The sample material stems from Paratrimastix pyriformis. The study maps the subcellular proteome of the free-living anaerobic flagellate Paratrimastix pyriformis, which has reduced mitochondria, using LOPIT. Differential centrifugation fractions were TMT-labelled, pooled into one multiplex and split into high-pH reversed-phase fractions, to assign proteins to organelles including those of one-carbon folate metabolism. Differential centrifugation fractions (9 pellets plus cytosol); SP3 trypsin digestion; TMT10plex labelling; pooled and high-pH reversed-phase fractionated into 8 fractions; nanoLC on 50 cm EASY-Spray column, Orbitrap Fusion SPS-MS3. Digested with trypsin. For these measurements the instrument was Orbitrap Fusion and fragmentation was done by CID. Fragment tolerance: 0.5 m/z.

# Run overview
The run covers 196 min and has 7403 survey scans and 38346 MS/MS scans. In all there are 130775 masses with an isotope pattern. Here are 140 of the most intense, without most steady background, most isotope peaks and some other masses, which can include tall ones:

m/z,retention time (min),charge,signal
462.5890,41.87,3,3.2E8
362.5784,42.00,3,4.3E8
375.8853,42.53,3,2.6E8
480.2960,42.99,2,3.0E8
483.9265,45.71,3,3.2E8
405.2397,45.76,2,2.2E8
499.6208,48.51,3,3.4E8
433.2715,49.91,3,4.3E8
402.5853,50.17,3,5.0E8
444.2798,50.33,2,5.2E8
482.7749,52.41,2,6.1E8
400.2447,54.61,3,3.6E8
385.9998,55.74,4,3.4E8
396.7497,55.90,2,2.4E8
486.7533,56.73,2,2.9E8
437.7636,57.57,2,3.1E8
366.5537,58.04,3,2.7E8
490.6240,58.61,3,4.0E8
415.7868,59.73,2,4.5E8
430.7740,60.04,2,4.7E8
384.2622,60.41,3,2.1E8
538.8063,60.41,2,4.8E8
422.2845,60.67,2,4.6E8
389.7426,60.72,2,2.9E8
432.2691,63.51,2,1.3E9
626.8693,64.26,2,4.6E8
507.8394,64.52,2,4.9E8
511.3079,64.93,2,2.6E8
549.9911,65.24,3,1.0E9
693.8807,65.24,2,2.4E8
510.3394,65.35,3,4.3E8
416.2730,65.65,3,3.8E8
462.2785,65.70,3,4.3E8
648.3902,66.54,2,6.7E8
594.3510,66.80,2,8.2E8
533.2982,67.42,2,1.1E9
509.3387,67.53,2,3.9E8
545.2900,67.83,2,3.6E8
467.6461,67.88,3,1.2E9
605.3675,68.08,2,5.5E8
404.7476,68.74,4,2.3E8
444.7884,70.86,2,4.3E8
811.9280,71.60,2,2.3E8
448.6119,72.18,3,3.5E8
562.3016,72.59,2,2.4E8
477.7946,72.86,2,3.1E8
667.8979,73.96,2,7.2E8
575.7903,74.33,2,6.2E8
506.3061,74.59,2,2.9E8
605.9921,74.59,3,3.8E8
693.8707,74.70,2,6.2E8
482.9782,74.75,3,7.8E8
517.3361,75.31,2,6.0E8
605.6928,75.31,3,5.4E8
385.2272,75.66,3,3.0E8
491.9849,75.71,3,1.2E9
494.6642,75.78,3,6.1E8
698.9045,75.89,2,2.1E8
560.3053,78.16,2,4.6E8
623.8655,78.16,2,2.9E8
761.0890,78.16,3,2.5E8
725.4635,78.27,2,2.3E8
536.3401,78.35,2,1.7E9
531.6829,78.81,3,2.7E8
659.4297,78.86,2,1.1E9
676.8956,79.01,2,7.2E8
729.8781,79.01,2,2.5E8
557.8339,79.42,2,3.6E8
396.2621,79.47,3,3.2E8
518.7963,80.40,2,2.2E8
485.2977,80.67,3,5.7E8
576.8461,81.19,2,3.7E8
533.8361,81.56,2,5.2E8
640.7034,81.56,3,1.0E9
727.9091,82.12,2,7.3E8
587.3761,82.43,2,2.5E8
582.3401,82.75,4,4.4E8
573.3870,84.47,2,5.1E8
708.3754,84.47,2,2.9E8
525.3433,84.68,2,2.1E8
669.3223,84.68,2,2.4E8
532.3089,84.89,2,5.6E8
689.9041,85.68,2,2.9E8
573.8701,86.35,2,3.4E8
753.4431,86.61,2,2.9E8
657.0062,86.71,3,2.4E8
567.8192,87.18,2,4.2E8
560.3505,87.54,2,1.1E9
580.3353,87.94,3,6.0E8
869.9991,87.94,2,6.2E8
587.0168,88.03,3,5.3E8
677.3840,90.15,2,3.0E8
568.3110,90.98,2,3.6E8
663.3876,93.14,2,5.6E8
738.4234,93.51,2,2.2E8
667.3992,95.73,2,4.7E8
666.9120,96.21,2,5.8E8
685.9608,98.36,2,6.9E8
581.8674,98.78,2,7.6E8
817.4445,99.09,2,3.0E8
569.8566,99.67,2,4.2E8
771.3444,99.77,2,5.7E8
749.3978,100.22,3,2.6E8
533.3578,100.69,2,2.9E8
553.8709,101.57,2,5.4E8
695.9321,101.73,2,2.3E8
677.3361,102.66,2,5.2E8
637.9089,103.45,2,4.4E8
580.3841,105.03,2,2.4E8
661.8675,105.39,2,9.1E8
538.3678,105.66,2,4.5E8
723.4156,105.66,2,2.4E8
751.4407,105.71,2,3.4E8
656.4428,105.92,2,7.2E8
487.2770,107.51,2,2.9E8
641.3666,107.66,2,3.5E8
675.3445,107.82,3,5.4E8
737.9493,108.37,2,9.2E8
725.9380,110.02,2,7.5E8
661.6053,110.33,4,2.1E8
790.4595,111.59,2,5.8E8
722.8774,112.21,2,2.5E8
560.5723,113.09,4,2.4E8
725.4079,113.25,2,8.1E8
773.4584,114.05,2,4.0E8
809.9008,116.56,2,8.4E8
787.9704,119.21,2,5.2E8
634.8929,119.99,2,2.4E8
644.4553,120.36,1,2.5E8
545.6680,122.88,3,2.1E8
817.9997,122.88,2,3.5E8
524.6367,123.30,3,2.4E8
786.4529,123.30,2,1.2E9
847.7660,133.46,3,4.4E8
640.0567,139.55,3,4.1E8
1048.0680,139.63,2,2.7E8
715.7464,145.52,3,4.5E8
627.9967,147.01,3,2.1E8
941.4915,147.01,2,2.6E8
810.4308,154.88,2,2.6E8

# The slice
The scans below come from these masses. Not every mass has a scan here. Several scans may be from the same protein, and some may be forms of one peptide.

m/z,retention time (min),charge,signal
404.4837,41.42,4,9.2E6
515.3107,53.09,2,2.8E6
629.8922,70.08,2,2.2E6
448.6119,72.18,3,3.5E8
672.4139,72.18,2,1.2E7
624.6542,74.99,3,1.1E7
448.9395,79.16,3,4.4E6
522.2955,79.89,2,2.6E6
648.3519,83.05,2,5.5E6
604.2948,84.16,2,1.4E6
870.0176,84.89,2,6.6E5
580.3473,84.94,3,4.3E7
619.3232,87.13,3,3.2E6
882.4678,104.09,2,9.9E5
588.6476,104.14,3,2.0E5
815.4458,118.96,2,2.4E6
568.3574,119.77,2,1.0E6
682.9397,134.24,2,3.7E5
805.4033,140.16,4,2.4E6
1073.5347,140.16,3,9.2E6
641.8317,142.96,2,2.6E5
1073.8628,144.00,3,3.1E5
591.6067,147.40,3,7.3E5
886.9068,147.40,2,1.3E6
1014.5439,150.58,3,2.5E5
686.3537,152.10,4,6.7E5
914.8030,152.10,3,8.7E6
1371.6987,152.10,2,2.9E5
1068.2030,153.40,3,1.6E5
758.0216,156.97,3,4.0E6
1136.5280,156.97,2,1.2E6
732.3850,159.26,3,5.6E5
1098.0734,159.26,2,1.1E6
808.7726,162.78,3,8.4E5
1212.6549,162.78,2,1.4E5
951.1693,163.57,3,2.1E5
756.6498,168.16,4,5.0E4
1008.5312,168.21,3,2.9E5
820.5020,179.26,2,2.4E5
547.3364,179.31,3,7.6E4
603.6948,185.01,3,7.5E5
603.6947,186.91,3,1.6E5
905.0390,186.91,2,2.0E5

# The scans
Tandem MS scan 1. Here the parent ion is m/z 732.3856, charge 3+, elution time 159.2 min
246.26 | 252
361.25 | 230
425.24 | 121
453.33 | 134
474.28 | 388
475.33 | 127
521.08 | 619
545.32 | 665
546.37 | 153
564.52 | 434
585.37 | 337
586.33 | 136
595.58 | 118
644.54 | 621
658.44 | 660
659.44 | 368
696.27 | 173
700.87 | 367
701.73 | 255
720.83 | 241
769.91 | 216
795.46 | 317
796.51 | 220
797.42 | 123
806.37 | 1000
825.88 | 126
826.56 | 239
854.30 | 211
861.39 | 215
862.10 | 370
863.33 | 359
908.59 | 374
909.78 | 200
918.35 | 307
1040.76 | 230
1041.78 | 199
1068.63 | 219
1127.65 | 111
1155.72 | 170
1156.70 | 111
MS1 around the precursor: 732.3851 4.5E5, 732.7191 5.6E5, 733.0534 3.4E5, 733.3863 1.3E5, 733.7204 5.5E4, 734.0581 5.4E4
Top hit: ELDINPLLC(+57.02)SPDGILALDAR
Certainty: confident
Fragment matches:
246.26	y2
361.25	y3
474.28	y4
545.32	y5
658.44	y6
1040.76	y10
521.08	y10^2+
1127.65	y11
564.52	y11^2+
644.54	y12^2+
700.87	y13^2+
806.37	y15^2+
585.37	b5
795.46	b7
908.59	b8
1068.63	b9
1155.72	b10
825.88	b15^2+
861.39	b16^2+
918.35	b17^2+
453.33	b4-H2O
475.33	y4 13C
546.37	y5 13C
586.33	b5 13C
659.44	y6 13C
909.78	b8 13C
1156.70	b10 13C

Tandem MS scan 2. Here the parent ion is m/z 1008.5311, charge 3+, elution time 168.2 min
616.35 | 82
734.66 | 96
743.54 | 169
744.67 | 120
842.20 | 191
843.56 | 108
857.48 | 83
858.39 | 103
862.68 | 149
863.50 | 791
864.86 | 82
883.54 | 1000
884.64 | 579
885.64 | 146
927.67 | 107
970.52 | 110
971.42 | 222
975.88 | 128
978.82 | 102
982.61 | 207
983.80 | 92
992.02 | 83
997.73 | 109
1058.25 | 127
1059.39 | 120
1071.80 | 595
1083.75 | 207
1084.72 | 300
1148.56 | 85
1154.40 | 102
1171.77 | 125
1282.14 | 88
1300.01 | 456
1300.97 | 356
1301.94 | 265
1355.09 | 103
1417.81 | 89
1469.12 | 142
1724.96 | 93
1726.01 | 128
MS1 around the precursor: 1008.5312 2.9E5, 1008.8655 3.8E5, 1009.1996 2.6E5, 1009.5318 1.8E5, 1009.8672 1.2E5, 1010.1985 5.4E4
Top hit: (+229.16)-ATELVNLLSEPC(+57.02)PEC(+57.02)VVPGLDLAAAR
Certainty: probable
Fragment matches:
616.35	y6
883.54	y9
982.61	y10
734.66	y14^2+
1724.96	y16
927.67	y17^2+
743.54	b5
857.48	b6
1083.75	b8
1148.56	b19^2+
884.64	y9 13C
983.80	y10 13C

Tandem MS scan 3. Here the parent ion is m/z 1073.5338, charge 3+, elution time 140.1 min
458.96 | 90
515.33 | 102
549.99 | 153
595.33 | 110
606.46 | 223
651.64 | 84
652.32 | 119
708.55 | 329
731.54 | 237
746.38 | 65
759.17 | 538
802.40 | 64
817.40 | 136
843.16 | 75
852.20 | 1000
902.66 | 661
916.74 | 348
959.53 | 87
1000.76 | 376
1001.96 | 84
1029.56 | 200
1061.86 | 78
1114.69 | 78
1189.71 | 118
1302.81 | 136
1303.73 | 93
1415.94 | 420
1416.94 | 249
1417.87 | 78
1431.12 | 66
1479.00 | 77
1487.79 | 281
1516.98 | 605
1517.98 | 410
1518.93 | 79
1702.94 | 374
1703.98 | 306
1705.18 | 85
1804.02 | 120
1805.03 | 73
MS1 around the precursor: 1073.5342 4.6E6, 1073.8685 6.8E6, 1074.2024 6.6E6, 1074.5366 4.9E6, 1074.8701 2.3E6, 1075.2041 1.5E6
Top hit: (+229.16)-DANTDAVLC(+57.02)ILTPQDM(+15.99)TNPTATAEAIAR
Certainty: probable
Fragment matches:
731.54	y7
802.40	y8
1000.76	y10
1114.69	y11
1702.94	y16
852.20	y16^2+
1804.02	y17
902.66	y17^2+
746.38	b5
817.40	b6
916.74	b7
458.96	b7^2+
1029.56	b8
515.33	b8^2+
1189.71	b9
595.33	b9^2+
1302.81	b10
652.32	b10^2+
1415.94	b11
708.55	b11^2+
1516.98	b12
759.17	b12^2+
1431.12	b25^2+
843.16	y16-H2O^2+
1303.73	b10 13C
1416.94	b11 13C
1517.98	b12 13C
1703.98	y16 13C
1805.03	y17 13C

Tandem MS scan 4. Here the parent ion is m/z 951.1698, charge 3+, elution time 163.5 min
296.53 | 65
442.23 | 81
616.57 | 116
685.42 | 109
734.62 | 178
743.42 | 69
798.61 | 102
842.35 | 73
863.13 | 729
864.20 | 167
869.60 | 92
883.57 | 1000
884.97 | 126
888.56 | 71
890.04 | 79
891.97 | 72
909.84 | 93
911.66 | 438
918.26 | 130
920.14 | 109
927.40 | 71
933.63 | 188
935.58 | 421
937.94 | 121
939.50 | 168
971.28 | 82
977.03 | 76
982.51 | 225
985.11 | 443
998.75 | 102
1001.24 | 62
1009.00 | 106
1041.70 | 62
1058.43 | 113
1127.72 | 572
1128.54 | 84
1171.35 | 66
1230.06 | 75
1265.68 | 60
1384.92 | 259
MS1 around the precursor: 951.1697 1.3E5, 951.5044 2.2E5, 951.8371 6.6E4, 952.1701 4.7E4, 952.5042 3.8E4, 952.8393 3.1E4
Against scan 2, the neutral mass is about 172.08 Da lighter. Recurring here: scan 2's y6, y9, y10, y14^2+ and y17^2+. Shifted by that mass: scan 2's b6 to 685.42 (b4 here), b8 to 911.66 (b6 here).
Top hit: (+229.16)-ELVNLLSEPC(+57.02)PEC(+57.02)VVPGLDLAAAR
Certainty: probable
Fragment matches:
616.57	y6
883.57	y9
442.23	y9^2+
982.51	y10
734.62	y14^2+
863.13	y16^2+
927.40	y17^2+
971.28	y18^2+
685.42	b4
798.61	b5
911.66	b6
998.75	b7
1127.72	b8
1384.92	b10
935.58	b14^2+
985.11	b15^2+
1128.54	b8 13C

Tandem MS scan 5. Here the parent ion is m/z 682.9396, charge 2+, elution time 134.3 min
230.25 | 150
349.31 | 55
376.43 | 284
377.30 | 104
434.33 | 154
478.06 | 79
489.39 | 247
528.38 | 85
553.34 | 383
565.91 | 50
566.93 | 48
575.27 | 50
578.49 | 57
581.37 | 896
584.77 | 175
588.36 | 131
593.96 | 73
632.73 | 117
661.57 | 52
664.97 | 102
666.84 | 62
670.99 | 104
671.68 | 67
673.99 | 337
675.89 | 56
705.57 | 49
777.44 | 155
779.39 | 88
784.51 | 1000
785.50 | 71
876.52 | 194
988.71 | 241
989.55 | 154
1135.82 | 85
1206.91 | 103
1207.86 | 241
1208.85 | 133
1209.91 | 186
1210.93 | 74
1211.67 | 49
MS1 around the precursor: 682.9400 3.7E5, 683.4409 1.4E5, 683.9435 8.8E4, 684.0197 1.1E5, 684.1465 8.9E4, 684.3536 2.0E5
Top hit: (+229.16)-FGFPVVLK(+229.16)
Certainty: confident
Fragment matches:
376.43	y1
489.39	y2
588.36	y3
784.51	y5
988.71	y7
377.30	b1
434.33	b2
581.37	b3
777.44	b5
876.52	b6
349.31	a1
553.34	a3
673.99	prec-H2O^2+
785.50	y5 13C

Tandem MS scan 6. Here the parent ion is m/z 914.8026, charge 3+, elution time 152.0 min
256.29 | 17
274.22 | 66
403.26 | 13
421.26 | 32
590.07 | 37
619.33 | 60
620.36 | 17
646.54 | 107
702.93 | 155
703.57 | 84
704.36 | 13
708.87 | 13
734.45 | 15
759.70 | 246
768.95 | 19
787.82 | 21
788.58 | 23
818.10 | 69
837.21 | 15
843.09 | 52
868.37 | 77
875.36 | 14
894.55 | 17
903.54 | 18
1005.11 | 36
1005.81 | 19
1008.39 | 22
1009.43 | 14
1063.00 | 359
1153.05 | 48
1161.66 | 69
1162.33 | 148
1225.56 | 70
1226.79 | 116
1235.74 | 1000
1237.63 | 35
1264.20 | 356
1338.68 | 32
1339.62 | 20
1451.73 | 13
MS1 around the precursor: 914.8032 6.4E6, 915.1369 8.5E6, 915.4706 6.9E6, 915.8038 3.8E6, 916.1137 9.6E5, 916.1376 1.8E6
Top hit: (+229.16)-LK(+229.16)DAYEIILGC(+57.02)NC(+57.02)DPTFGPT
Certainty: confident
Fragment matches:
274.22	y3
421.26	y4
619.33	y6
1008.39	y9
1225.56	y11
1338.68	y12
1451.73	y13
590.07	b6^2+
646.54	b7^2+
702.93	b8^2+
759.70	b9^2+
868.37	b11^2+
1005.11	b13^2+
1063.00	b14^2+
620.36	y6 13C
1009.43	y9 13C
1339.62	y12 13C

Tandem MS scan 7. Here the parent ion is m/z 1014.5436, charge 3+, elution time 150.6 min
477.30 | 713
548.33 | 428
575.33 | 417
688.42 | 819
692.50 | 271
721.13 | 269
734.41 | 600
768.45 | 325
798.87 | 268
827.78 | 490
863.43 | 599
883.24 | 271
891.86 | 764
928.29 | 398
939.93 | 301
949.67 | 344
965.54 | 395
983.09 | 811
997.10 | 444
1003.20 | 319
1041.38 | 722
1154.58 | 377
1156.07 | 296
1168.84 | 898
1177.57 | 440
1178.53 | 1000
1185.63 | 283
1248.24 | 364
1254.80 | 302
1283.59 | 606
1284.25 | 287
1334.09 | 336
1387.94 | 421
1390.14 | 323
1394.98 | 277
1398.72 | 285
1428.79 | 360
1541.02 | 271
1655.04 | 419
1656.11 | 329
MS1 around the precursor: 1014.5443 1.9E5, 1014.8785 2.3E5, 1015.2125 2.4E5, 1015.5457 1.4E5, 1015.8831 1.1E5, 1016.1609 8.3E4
Top hit: VLAAYGLPGGQTEVALNPEQAVEWATK(+229.16)
Certainty: probable
Fragment matches:
477.30	y2
548.33	y3
734.41	y4
863.43	y5
1387.94	y10
1177.57	y20^2+
575.33	b6
688.42	b7
1541.02	b16
827.78	b17^2+
1154.58	b23^2+
1283.59	b25^2+
1334.09	b26^2+

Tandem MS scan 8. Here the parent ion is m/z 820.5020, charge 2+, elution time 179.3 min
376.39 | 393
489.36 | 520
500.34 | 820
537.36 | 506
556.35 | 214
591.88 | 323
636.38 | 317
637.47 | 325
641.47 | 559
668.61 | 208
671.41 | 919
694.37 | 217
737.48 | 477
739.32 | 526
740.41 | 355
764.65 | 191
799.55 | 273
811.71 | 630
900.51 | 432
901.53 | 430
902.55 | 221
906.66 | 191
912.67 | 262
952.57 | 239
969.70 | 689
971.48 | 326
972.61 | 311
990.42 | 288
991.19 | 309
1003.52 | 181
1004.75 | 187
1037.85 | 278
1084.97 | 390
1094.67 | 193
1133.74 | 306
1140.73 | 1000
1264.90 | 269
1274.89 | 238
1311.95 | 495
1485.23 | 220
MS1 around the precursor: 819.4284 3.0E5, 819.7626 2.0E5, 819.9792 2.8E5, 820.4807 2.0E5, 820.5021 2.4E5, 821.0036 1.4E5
Top hit: (+229.16)-VNIDQLIDVILR
Certainty: confident
Fragment matches:
500.34	y4
969.70	y8
1084.97	y9
1311.95	y11
556.35	b3
671.41	b4
799.55	b5
912.67	b6
1140.73	b8
952.57	y8-NH3
811.71	prec-H2O^2+

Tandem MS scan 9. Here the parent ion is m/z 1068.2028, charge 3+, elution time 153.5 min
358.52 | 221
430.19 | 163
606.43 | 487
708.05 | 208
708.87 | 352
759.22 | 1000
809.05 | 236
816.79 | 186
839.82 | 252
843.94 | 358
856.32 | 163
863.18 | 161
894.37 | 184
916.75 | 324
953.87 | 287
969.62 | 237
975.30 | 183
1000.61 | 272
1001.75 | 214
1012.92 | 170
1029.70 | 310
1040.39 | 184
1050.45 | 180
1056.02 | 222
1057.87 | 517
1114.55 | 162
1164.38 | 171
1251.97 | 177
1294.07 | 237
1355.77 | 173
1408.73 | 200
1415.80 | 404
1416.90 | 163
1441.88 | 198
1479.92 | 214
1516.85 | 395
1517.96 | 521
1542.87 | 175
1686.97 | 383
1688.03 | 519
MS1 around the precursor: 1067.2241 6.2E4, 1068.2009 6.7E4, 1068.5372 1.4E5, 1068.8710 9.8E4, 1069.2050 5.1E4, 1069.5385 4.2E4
Compared with scan 3, the neutral mass is about 15.99 Da lighter. Shared peaks include scan 3's b7, b8, b11, b12, b12^2+, y10 and y11. Shifted by that mass, divided by the ion's charge: that scan's y16 to 1686.97, y16^2+ to 843.94, y17^2+ to 894.37.
Top hit: (+229.16)-DANTDAVLC(+57.02)ILTPQDMTNPTATAEAIAR
Certainty: probable
Fragment matches:
430.19	y4
1000.61	y10
1114.55	y11
1686.97	y16
843.94	y16^2+
894.37	y17^2+
916.75	b7
1029.70	b8
1415.80	b11
1516.85	b12
759.22	b12^2+
1001.75	y10 13C
1416.90	b11 13C

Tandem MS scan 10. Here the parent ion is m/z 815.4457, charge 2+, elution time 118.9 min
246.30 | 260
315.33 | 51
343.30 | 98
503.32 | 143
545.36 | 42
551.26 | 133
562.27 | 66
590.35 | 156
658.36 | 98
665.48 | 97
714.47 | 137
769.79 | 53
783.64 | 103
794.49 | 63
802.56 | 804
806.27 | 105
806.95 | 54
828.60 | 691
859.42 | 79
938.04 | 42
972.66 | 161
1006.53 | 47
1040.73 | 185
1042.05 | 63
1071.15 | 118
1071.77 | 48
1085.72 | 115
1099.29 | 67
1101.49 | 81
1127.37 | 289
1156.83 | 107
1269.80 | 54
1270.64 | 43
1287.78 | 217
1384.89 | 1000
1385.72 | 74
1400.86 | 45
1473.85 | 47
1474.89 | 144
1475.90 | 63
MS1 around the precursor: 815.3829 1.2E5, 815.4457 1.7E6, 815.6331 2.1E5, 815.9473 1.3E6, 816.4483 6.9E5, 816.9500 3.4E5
Relative to scan 1, the neutral mass is about 565.26 Da lighter. Shared peaks include scan 1's y2, y5, y6 and y10. Moved by the same mass: scan 1's b9 to 503.32 (b2 here), b10 to 590.35 (b3 here).
Top hit: (+229.16)-LC(+57.02)SPDGILALDAR
Certainty: confident
Fragment matches:
246.30	y2
545.36	y5
658.36	y6
828.60	y8
1040.73	y10
1287.78	y12
503.32	b2
590.35	b3
802.56	b5
859.42	b6
972.66	b7
1085.72	b8
1156.83	b9
1384.89	b11
315.33	a1
343.30	b1 or y3-H2O
1385.72	b11 13C

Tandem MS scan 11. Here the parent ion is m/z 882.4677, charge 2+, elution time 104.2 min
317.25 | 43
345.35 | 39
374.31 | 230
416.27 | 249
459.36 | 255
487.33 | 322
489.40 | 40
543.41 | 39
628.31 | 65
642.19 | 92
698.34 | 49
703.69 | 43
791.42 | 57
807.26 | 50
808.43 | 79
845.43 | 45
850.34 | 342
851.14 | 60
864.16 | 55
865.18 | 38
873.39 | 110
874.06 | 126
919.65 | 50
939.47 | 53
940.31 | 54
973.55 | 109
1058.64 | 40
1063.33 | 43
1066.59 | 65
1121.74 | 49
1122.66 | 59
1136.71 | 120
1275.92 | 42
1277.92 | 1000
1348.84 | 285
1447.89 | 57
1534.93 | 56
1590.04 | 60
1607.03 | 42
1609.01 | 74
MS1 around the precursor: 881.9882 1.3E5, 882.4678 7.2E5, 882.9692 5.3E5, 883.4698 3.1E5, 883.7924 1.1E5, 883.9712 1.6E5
Top hit: (+229.16)-SGIPNFQYPDAAVR
Certainty: confident
Fragment matches:
345.35	y3
416.27	y4
628.31	y6
791.42	y7
919.65	y8
1066.59	y9
1277.92	y11
1447.89	y13
317.25	b1
374.31	b2
487.33	b3
698.34	b5
845.43	b6
973.55	b7
1136.71	b8
1348.84	b10
1590.04	b13
459.36	a3
873.39	prec-H2O^2+

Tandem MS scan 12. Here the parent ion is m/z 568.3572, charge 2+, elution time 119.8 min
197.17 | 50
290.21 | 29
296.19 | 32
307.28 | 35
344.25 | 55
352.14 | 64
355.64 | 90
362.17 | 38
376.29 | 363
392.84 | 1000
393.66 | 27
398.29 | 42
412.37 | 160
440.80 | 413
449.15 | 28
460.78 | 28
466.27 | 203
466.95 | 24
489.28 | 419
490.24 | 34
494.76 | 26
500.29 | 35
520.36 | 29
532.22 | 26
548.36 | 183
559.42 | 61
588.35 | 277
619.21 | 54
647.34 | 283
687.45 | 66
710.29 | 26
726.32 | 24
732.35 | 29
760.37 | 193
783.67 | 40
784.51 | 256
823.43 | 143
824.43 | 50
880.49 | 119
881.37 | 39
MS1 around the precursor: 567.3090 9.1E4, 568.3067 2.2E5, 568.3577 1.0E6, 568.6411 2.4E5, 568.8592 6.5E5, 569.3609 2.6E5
Against scan 5, this peptide measures about 229.16 Da lighter. Recurring here: that scan's y1, y2, y3 and y5. Shifted by that mass: scan 5's b3 to 352.14, b5 to 548.36, b6 to 647.34.
Top hit: FGFPVVLK(+229.16)
Certainty: confident
Fragment matches:
376.29	y1
489.28	y2
588.35	y3
687.45	y4
344.25	y4^2+
784.51	y5
392.84	y5^2+
466.27	y6^2+
494.76	y7^2+
352.14	b3
449.15	b4
548.36	b5
647.34	b6
760.37	b7
520.36	a5
559.42	prec-H2O^2+
490.24	y2 13C

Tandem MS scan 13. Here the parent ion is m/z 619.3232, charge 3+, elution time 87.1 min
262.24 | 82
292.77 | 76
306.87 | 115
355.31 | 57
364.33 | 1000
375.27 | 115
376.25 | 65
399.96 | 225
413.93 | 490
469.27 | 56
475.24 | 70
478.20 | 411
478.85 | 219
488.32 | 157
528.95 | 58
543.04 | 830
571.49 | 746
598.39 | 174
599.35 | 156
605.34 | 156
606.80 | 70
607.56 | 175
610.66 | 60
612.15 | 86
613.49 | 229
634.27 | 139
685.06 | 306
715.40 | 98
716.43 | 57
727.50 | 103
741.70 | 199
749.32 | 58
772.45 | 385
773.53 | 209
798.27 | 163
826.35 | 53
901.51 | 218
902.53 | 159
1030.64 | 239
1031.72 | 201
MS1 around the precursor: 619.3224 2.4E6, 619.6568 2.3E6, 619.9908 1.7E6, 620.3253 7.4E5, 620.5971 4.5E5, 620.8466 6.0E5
Top hit: (+229.16)-MGGHDVEEGVQILSR
Certainty: confident
Fragment matches:
262.24	y2
375.27	y3
488.32	y4
715.40	y6
772.45	y7
901.51	y8
1030.64	y9
475.24	b3
306.87	b4^2+
364.33	b5^2+
826.35	b6
413.93	b6^2+
478.20	b7^2+
543.04	b8^2+
571.49	b9^2+
685.06	b11^2+
741.70	b12^2+
598.39	y5-H2O
469.27	b7-H2O^2+
613.49	prec-H2O^3+
716.43	y6 13C
773.53	y7 13C
902.53	y8 13C

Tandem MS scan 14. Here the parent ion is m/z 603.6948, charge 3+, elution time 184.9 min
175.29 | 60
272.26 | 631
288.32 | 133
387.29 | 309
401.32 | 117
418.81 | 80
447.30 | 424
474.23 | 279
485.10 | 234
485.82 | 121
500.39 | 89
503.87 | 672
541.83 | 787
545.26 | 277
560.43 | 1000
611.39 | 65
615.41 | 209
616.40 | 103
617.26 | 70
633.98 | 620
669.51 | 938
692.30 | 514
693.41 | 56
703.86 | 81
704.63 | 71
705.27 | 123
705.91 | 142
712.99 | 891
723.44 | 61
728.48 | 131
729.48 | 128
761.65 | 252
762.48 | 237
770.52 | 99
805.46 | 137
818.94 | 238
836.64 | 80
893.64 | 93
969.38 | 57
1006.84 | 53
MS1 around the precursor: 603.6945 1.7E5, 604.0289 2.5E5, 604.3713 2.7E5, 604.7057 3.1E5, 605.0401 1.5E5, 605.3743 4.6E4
Top hit: (+229.16)-APVNIDQ(+0.98)LIDVILR
Certainty: likely
Other contenders: (+229.16)-APVN(+0.98)IDQLIDVILR - unlikely
The peaks do not settle the modification site.
Fragment matches for the leading candidate:
175.29	y1
288.32	y2
401.32	y3
500.39	y4
615.41	y5
728.48	y6
485.82	y8^2+
611.39	b4
485.10	b7^2+
705.27	b11^2+
761.65	b12^2+
616.40	y5 13C

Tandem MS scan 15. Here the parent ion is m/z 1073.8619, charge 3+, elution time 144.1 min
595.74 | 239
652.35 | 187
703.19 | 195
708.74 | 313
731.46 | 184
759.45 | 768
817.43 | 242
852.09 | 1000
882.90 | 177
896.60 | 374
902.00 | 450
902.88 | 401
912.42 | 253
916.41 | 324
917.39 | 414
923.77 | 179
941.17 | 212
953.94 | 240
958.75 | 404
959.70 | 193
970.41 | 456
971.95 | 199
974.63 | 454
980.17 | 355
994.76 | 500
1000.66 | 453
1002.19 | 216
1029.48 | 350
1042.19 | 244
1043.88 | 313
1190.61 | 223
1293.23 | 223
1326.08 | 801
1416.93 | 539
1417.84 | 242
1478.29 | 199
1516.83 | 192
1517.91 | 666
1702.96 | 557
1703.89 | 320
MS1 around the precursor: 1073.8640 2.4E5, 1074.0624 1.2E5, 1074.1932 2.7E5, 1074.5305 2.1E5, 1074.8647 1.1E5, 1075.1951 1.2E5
Against scan 3, the neutral mass is about 0.98 Da heavier. Recurring here: scan 3's b10^2+, y7, y10, y16 and y16^2+.
Top hit: (+229.16)-DAN(+0.98)TDAVLC(+57.02)ILTPQDM(+15.99)TNPTATAEAIAR
Certainty: possible
Other contenders: (+229.16)-DANTDAVLC(+57.02)ILTPQDM(+15.99)TN(+0.98)PTATAEAIAR - unlikely
The peaks do not settle the modification site.
Fragment matches for the leading candidate:
731.46	y7
1000.66	y10
1702.96	y16
852.09	y16^2+
1190.61	b9
652.35	b10^2+
1416.93	b11
1517.91	b12
1417.84	b11 13C
1703.89	y16 13C

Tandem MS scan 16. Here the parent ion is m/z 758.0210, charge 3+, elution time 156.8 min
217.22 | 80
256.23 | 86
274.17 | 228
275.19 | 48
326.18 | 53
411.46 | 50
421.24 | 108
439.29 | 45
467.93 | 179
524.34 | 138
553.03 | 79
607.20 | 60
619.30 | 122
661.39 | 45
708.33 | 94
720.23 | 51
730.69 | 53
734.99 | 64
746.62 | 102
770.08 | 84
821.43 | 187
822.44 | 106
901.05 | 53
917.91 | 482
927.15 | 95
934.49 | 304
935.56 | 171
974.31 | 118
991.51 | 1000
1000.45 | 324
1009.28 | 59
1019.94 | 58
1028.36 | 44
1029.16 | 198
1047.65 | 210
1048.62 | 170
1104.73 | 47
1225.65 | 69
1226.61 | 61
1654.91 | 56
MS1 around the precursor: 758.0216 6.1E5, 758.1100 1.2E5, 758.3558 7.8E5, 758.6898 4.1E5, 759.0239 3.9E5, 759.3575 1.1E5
Against scan 6, the neutral mass is about 470.34 Da lighter. The peaks in common include that scan's y3, y4, y6 and y11. Moved by the same mass, divided by the ion's charge: scan 6's b7^2+ to 411.46 (b5^2+ here), b8^2+ to 467.93 (b6^2+ here), b9^2+ to 524.34 (b7^2+ here), b13^2+ to 770.08 (b11^2+ here).
Top hit: (+229.16)-DAYEIILGC(+57.02)NC(+57.02)DPTFGPT
Certainty: confident
Fragment matches:
217.22	y2
274.17	y3
421.24	y4
619.30	y6
1225.65	y11
708.33	b4
821.43	b5
411.46	b5^2+
934.49	b6
467.93	b6^2+
1047.65	b7
524.34	b7^2+
1104.73	b8
553.03	b8^2+
770.08	b11^2+
1000.45	b15^2+
1028.36	b16^2+
256.23	y3-H2O
917.91	b14-H2O^2+
822.44	b5 13C
935.56	b6 13C
1048.62	b7 13C
1226.61	y11 13C

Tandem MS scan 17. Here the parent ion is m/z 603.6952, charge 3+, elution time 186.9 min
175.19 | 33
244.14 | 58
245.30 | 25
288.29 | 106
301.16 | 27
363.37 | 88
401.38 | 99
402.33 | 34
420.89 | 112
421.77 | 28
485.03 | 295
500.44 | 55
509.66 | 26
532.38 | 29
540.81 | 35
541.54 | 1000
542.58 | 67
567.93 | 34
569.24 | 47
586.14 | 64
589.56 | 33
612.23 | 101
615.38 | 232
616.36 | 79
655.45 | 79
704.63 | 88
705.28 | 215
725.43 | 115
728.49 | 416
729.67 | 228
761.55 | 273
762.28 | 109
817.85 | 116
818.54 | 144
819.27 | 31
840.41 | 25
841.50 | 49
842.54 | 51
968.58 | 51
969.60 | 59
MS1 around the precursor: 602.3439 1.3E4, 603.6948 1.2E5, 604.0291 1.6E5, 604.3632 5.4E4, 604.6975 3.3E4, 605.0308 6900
Against scan 8, this peptide measures about 169.07 Da heavier. Recurring here: that scan's y4 and y8. Moved by the same mass: that scan's b3 to 725.43 (b5 here), b4 to 840.41 (b6 here), b5 to 968.58 (b7 here).
Top hit: (+229.16)-APVN(+0.98)IDQLIDVILR
Certainty: probable
Fragment matches:
175.19	y1
288.29	y2
401.38	y3
500.44	y4
615.38	y5
728.49	y6
841.50	y7
969.60	y8
301.16	b1
612.23	b4
725.43	b5
363.37	b5^2+
840.41	b6
420.89	b6^2+
968.58	b7
485.03	b7^2+
541.54	b8^2+
655.45	b10^2+
705.28	b11^2+
761.55	b12^2+
817.85	b13^2+
532.38	b8-H2O^2+
402.33	y3 13C
616.36	y5 13C
729.67	y6 13C

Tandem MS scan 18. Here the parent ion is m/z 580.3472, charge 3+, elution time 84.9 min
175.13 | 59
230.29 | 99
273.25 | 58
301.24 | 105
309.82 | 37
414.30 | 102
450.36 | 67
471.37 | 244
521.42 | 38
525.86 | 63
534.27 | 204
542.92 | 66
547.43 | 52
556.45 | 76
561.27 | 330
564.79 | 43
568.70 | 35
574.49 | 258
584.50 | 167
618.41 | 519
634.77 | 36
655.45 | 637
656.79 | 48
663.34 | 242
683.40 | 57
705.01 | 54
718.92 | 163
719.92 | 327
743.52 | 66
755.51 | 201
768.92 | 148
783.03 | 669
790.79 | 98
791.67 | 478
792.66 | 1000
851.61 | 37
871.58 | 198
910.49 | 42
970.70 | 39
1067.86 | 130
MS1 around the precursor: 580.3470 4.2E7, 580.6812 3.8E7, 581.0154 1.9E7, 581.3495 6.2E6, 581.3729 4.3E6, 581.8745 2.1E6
Top hit: (+229.16)-ALGLAPVNRPFAQR
Certainty: confident
Fragment matches:
175.13	y1
521.42	y4
618.41	y5
309.82	y5^2+
542.92	y9^2+
634.77	y11^2+
663.34	y12^2+
719.92	y13^2+
301.24	b1
414.30	b2
471.37	b3
584.50	b4
655.45	b5
851.61	b7
561.27	b9^2+
683.40	b11^2+
718.92	b12^2+
783.03	b13^2+
871.58	y7-NH3
273.25	a1
556.45	a4
574.49	prec-H2O^3+

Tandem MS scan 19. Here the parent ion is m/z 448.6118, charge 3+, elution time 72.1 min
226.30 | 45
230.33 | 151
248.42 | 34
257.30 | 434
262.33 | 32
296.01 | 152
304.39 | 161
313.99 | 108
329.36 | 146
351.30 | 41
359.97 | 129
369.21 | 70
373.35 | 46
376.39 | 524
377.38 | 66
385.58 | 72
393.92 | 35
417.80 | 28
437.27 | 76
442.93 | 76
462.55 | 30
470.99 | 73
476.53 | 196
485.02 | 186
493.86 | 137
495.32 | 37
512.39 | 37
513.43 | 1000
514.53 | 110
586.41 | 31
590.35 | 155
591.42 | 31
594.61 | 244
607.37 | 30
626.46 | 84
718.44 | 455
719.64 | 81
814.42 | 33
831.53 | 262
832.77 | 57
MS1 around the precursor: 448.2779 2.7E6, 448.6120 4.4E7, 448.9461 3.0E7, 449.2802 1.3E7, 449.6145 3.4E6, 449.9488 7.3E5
Top hit: (+229.16)-VFNQLHK(+229.16)
Certainty: confident
Fragment matches:
376.39	y1
513.43	y2
257.30	y2^2+
626.46	y3
313.99	y3^2+
329.36	b1
590.35	b3
718.44	b4
359.97	b4^2+
831.53	b5
485.02	b6^2+
495.32	y2-H2O
377.38	y1 13C
514.53	y2 13C
591.42	b3 13C

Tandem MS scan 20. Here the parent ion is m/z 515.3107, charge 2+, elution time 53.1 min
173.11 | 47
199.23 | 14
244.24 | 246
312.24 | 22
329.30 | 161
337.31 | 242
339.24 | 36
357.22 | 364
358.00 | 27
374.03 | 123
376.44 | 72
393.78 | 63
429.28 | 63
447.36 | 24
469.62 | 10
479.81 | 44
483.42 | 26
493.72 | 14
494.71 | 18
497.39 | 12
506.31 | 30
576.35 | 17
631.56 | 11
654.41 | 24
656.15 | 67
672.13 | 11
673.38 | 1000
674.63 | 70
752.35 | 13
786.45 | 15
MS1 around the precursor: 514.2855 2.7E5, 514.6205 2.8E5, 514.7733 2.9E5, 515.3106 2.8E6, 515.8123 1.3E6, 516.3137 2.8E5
Top hit: TAALPEAK(+229.16)
Certainty: confident
Fragment matches:
376.44	y1
447.36	y2
576.35	y3
673.38	y4
337.31	y4^2+
393.78	y5^2+
173.11	b2
244.24	b3
357.22	b4
654.41	b7
339.24	b4-H2O
329.30	a4
506.31	prec-H2O^2+

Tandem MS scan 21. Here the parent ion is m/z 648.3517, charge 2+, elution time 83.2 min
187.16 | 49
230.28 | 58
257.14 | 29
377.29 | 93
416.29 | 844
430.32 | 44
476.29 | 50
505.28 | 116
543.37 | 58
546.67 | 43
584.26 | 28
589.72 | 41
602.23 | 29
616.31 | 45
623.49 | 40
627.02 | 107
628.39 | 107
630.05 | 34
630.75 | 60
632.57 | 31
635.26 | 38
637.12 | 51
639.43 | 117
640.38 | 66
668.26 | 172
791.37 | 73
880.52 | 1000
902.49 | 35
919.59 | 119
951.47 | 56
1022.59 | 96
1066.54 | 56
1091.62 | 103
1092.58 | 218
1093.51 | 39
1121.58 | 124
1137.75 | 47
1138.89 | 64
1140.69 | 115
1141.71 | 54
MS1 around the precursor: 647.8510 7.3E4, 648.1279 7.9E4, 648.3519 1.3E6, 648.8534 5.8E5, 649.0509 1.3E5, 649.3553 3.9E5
Relative to scan 11, this peptide measures about 468.23 Da lighter. Recurring here: that scan's y4, y6, y7 and y8. Moved by the same mass: that scan's b6 to 377.29 (b1 here), b7 to 505.28 (b2 here), b8 to 668.26 (b3 here), b10 to 880.52 (b5 here), b13 to 1121.58 (b8 here).
Top hit: (+229.16)-FQYPDAAVR
Certainty: confident
Fragment matches:
416.29	y4
628.39	y6
791.37	y7
919.59	y8
377.29	b1
505.28	b2
668.26	b3
880.52	b5
951.47	b6
1022.59	b7
1121.58	b8
902.49	y8-NH3
639.43	prec-H2O^2+

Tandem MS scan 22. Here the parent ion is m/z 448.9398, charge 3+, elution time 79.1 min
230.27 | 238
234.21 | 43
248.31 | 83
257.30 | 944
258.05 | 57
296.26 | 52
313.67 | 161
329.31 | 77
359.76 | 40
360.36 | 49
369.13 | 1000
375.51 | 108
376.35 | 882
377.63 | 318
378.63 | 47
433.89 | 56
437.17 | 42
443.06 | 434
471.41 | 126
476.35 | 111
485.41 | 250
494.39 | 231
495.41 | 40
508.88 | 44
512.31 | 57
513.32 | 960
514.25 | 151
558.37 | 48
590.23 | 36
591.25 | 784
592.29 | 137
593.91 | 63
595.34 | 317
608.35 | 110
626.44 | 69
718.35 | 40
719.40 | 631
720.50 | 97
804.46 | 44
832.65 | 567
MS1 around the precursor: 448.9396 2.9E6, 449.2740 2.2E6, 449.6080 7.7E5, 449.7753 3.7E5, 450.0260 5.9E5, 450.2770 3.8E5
Relative to scan 19, this peptide measures about 0.98 Da heavier. The peaks in common include scan 19's b1, b4^2+, b6^2+, y1, y2, y2^2+, y3 and y3^2+.
Top hit: (+229.16)-VFN(+0.98)QLHK(+229.16)
Certainty: confident
Fragment matches:
376.35	y1
513.32	y2
257.30	y2^2+
626.44	y3
313.67	y3^2+
377.63	y4^2+
508.88	y6^2+
329.31	b1
476.35	b2
591.25	b3
719.40	b4
360.36	b4^2+
832.65	b5
485.41	b6^2+
608.35	y3-H2O
443.06	prec-H2O^3+
514.25	y2 13C
592.29	b3 13C
720.50	b4 13C

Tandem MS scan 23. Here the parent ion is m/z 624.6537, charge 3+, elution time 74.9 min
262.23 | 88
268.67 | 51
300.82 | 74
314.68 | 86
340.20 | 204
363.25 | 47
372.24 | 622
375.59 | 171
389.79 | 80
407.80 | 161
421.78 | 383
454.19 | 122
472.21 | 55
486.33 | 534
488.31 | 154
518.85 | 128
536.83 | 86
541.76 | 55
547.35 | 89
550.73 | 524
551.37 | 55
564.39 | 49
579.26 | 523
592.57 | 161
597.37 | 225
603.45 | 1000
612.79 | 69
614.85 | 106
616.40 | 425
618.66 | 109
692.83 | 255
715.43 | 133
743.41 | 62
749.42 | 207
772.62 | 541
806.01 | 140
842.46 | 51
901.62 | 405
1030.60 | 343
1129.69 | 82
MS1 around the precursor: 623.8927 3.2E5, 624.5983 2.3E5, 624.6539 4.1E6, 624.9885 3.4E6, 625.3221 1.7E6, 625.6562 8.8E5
Relative to scan 13, the neutral mass is about 15.99 Da heavier. The peaks in common include scan 13's y2, y4, y6, y7, y8 and y9. Moved by the same mass, divided by the ion's charge: scan 13's b4^2+ to 314.68, b5^2+ to 372.24, b6 to 842.46, b6^2+ to 421.78, b7^2+ to 486.33.
Top hit: (+229.16)-M(+15.99)GGHDVEEGVQILSR
Certainty: confident
Fragment matches:
262.23	y2
488.31	y4
616.40	y5
715.43	y6
772.62	y7
901.62	y8
1030.60	y9
1129.69	y10
314.68	b4^2+
743.41	b5
372.24	b5^2+
842.46	b6
421.78	b6^2+
486.33	b7^2+
550.73	b8^2+
579.26	b9^2+
692.83	b11^2+
749.42	b12^2+
806.01	b13^2+
541.76	b8-H2O^2+
618.66	prec-H2O^3+

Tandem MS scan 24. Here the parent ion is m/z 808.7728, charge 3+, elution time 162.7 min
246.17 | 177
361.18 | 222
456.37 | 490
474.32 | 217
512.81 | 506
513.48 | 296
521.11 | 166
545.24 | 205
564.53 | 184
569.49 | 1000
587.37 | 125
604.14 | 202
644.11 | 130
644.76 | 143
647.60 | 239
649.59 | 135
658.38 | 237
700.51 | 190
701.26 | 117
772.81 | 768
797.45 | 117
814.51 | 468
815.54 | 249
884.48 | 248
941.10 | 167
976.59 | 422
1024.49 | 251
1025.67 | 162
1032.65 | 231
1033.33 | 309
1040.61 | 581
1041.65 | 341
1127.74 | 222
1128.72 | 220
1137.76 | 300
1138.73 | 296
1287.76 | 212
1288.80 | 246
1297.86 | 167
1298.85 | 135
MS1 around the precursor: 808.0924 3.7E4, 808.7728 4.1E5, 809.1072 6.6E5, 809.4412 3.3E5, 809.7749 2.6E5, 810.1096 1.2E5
Compared with scan 1, this peptide measures about 229.16 Da heavier. Shared peaks include scan 1's y4, y5, y6, y10, y10^2+, y11, y11^2+ and y12^2+. Shifted by that mass, divided by the ion's charge: that scan's b5 to 814.51, b8 to 1137.76, b9 to 1297.86, b17^2+ to 1032.65.
Top hit: (+229.16)-ELDINPLLC(+57.02)SPDGILALDAR
Certainty: confident
Fragment matches:
246.17	y2
361.18	y3
474.32	y4
545.24	y5
658.38	y6
1040.61	y10
521.11	y10^2+
1127.74	y11
564.53	y11^2+
1287.76	y12
644.76	y12^2+
587.37	b3
700.51	b4
814.51	b5
1137.76	b8
1297.86	b9
649.59	b9^2+
1032.65	b17^2+
456.37	b6^2+ or y4-H2O
569.49	b8^2+ or b3-H2O
1024.49	b7 or y19-H2O^2+
815.54	b5 13C
1041.65	y10 13C
1298.85	b9 13C

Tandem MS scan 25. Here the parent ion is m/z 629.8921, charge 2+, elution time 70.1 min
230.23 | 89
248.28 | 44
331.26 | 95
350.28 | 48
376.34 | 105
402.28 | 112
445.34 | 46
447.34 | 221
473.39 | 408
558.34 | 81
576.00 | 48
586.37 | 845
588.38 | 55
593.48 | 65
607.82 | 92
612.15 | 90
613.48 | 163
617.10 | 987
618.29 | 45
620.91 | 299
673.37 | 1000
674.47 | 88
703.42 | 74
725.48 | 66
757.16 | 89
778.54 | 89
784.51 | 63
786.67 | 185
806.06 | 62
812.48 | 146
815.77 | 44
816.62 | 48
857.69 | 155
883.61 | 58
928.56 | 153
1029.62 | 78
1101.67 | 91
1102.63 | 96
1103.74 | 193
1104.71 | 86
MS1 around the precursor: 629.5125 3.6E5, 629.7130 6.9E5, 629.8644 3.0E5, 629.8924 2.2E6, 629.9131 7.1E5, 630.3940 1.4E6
Relative to scan 20, this peptide measures about 229.16 Da heavier. Recurring here: that scan's y1, y2 and y4. Shifted by that mass: that scan's b2 to 402.28, b3 to 473.39, b4 to 586.37, b7 to 883.61.
Top hit: (+229.16)-TAALPEAK(+229.16)
Certainty: confident
Fragment matches:
376.34	y1
447.34	y2
673.37	y4
786.67	y5
857.69	y6
928.56	y7
331.26	b1
402.28	b2
473.39	b3
586.37	b4
812.48	b6
883.61	b7
558.34	y3-H2O
445.34	a3
784.51	a6
620.91	prec-H2O^2+
674.47	y4 13C

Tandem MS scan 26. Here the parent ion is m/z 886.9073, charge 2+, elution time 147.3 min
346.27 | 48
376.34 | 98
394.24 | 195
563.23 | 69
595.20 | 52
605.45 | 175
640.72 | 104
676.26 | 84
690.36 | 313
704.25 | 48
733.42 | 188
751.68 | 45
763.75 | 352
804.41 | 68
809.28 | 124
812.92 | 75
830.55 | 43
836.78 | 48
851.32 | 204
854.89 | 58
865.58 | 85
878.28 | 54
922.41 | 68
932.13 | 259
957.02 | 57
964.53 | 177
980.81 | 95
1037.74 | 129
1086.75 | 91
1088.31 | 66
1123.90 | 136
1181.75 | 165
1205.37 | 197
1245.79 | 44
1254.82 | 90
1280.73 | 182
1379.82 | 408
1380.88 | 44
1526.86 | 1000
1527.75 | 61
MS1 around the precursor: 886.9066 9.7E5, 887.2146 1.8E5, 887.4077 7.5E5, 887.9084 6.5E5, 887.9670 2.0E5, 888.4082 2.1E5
Top hit: (+229.16)-C(+57.02)GADAFLGC(+57.02)VVM(+15.99)PM
Certainty: confident
Fragment matches:
394.24	y3
809.28	y7
922.41	y8
704.25	b5
851.32	b6
964.53	b7
1181.75	b9
1280.73	b10
1379.82	b11
1526.86	b12
376.34	y3-H2O
605.45	a4
676.26	a5
878.28	prec-H2O^2+
1380.88	b11 13C
1527.75	b12 13C

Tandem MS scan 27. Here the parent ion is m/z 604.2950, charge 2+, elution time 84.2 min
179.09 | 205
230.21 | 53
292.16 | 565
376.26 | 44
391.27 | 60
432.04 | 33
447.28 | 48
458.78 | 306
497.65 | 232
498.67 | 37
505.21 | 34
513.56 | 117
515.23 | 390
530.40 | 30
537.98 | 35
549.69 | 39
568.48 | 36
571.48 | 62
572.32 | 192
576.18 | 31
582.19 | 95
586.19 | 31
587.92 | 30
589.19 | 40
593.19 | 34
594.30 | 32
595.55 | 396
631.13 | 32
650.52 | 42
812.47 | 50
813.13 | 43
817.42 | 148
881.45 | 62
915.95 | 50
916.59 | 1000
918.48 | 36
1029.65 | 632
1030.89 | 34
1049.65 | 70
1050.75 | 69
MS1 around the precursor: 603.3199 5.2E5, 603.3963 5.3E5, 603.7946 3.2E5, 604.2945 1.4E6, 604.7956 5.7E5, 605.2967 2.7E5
Against scan 3, the neutral mass is about 2011.00 Da lighter. Recurring here: scan 3's b6, b7 and b8.
Top hit: (+229.16)-DANTDAVLC(+57.02)
Certainty: confident
Fragment matches:
179.09	y1
292.16	y2
391.27	y3
530.40	b3
817.42	b6
916.59	b7
1029.65	b8
595.55	prec-H2O^2+

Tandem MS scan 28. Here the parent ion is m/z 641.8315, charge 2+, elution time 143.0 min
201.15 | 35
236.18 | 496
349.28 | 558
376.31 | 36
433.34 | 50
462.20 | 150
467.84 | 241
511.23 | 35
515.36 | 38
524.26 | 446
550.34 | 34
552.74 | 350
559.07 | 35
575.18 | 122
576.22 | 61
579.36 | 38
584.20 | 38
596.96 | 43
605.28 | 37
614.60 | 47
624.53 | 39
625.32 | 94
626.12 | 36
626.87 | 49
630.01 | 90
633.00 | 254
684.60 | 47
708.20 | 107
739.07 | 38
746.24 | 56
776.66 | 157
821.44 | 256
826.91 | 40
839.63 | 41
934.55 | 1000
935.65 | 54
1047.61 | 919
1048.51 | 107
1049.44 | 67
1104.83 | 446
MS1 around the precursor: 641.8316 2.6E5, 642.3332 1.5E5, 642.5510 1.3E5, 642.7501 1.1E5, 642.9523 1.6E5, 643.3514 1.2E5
Against scan 16, the neutral mass is about 989.39 Da lighter. Recurring here: that scan's b4, b5, b6, b7 and b8. Shifted by that mass: that scan's y11 to 236.18 (y2 here).
Top hit: (+229.16)-DAYEIILGC(+57.02)
Certainty: confident
Fragment matches:
236.18	y2
349.28	y3
462.20	y4
575.18	y5
579.36	b3
708.20	b4
821.44	b5
934.55	b6
1047.61	b7
1104.83	b8
633.00	prec-H2O^2+
576.22	y5 13C
935.65	b6 13C
1048.51	b7 13C

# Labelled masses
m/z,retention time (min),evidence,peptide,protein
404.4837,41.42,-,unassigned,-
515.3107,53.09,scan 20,TAALPEAK(+229.16),Acetyl-CoA synthetase (A0ABQ8UX06)
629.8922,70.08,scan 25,(+229.16)-TAALPEAK(+229.16),Acetyl-CoA synthetase (A0ABQ8UX06)
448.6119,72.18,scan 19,(+229.16)-VFNQLHK(+229.16),Acetyl-CoA synthetase (A0ABQ8UX06)
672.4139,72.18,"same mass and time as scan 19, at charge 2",(+229.16)-VFNQLHK(+229.16),Acetyl-CoA synthetase (A0ABQ8UX06)
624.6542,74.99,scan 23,(+229.16)-M(+15.99)GGHDVEEGVQILSR,Acetyl-CoA synthetase (A0ABQ8UX06)
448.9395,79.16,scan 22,(+229.16)-VFN(+0.98)QLHK(+229.16),Acetyl-CoA synthetase (A0ABQ8UX06)
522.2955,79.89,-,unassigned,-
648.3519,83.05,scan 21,(+229.16)-FQYPDAAVR,Acetyl-CoA synthetase (A0ABQ8UX06)
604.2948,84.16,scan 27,(+229.16)-DANTDAVLC(+57.02),Acetyl-CoA synthetase (A0ABQ8UX06)
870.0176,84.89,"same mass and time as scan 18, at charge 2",(+229.16)-ALGLAPVNRPFAQR,Acetyl-CoA synthetase (A0ABQ8UX06)
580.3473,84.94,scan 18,(+229.16)-ALGLAPVNRPFAQR,Acetyl-CoA synthetase (A0ABQ8UX06)
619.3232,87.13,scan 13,(+229.16)-MGGHDVEEGVQILSR,Acetyl-CoA synthetase (A0ABQ8UX06)
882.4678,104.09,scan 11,(+229.16)-SGIPNFQYPDAAVR,Acetyl-CoA synthetase (A0ABQ8UX06)
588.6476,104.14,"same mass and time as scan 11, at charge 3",(+229.16)-SGIPNFQYPDAAVR,Acetyl-CoA synthetase (A0ABQ8UX06)
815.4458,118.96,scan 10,(+229.16)-LC(+57.02)SPDGILALDAR,Acetyl-CoA synthetase (A0ABQ8UX06)
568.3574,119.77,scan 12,FGFPVVLK(+229.16),Acetyl-CoA synthetase (A0ABQ8UX06)
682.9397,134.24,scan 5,(+229.16)-FGFPVVLK(+229.16),Acetyl-CoA synthetase (A0ABQ8UX06)
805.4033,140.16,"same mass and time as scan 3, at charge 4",(+229.16)-DANTDAVLC(+57.02)ILTPQDM(+15.99)TNPTATAEAIAR,Acetyl-CoA synthetase (A0ABQ8UX06)
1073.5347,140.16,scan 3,(+229.16)-DANTDAVLC(+57.02)ILTPQDM(+15.99)TNPTATAEAIAR,Acetyl-CoA synthetase (A0ABQ8UX06)
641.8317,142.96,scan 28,(+229.16)-DAYEIILGC(+57.02),Acetyl-CoA synthetase (A0ABQ8UX06)
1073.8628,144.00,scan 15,(+229.16)-DAN(+0.98)TDAVLC(+57.02)ILTPQDM(+15.99)TNPTATAEAIAR (uncertain),"Acetyl-CoA synthetase (A0ABQ8UX06), if the peptide is right"
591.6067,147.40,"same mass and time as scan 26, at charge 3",(+229.16)-C(+57.02)GADAFLGC(+57.02)VVM(+15.99)PM,Acetyl-CoA synthetase (A0ABQ8UX06)
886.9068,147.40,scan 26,(+229.16)-C(+57.02)GADAFLGC(+57.02)VVM(+15.99)PM,Acetyl-CoA synthetase (A0ABQ8UX06)
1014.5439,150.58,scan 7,VLAAYGLPGGQTEVALNPEQAVEWATK(+229.16),Acetyl-CoA synthetase (A0ABQ8UX06)
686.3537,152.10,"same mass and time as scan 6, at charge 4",(+229.16)-LK(+229.16)DAYEIILGC(+57.02)NC(+57.02)DPTFGPT,Acetyl-CoA synthetase (A0ABQ8UX06)
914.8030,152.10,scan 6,(+229.16)-LK(+229.16)DAYEIILGC(+57.02)NC(+57.02)DPTFGPT,Acetyl-CoA synthetase (A0ABQ8UX06)
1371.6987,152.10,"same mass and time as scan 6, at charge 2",(+229.16)-LK(+229.16)DAYEIILGC(+57.02)NC(+57.02)DPTFGPT,Acetyl-CoA synthetase (A0ABQ8UX06)
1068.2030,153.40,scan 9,(+229.16)-DANTDAVLC(+57.02)ILTPQDMTNPTATAEAIAR,Acetyl-CoA synthetase (A0ABQ8UX06)
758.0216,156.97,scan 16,(+229.16)-DAYEIILGC(+57.02)NC(+57.02)DPTFGPT,Acetyl-CoA synthetase (A0ABQ8UX06)
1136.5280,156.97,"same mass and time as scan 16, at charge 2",(+229.16)-DAYEIILGC(+57.02)NC(+57.02)DPTFGPT,Acetyl-CoA synthetase (A0ABQ8UX06)
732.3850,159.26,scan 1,ELDINPLLC(+57.02)SPDGILALDAR,Acetyl-CoA synthetase (A0ABQ8UX06)
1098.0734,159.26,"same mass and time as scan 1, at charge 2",ELDINPLLC(+57.02)SPDGILALDAR,Acetyl-CoA synthetase (A0ABQ8UX06)
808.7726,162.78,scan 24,(+229.16)-ELDINPLLC(+57.02)SPDGILALDAR,Acetyl-CoA synthetase (A0ABQ8UX06)
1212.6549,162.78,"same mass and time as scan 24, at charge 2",(+229.16)-ELDINPLLC(+57.02)SPDGILALDAR,Acetyl-CoA synthetase (A0ABQ8UX06)
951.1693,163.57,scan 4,(+229.16)-ELVNLLSEPC(+57.02)PEC(+57.02)VVPGLDLAAAR,Acetyl-CoA synthetase (A0ABQ8UX06)
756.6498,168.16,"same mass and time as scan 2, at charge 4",(+229.16)-ATELVNLLSEPC(+57.02)PEC(+57.02)VVPGLDLAAAR,Acetyl-CoA synthetase (A0ABQ8UX06)
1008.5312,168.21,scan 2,(+229.16)-ATELVNLLSEPC(+57.02)PEC(+57.02)VVPGLDLAAAR,Acetyl-CoA synthetase (A0ABQ8UX06)
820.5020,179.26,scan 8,(+229.16)-VNIDQLIDVILR,Acetyl-CoA synthetase (A0ABQ8UX06)
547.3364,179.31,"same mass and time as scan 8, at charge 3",(+229.16)-VNIDQLIDVILR,Acetyl-CoA synthetase (A0ABQ8UX06)
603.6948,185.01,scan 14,(+229.16)-APVNIDQ(+0.98)LIDVILR (site uncertain),Acetyl-CoA synthetase (A0ABQ8UX06)
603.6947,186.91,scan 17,(+229.16)-APVN(+0.98)IDQLIDVILR,Acetyl-CoA synthetase (A0ABQ8UX06)
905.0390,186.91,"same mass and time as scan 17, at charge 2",(+229.16)-APVN(+0.98)IDQLIDVILR,Acetyl-CoA synthetase (A0ABQ8UX06)

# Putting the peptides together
- Scans 1, 2, 3, 4, 5, 6, 7, 8, 9, 10, 11, 12, 13, 14, 16, 17, 18, 19, 20, 21, 22, 23, 24, 25, 26, 27 and 28: 20 peptides of Acetyl-CoA synthetase (PAPYR_1269, A0ABQ8UX06). These scans cover residues 503-538, 547-608, 634-668, 708-721, 724-743, 760-773, 791-804 and 817-836 of its 862 residues. Scan 15 may belong here too.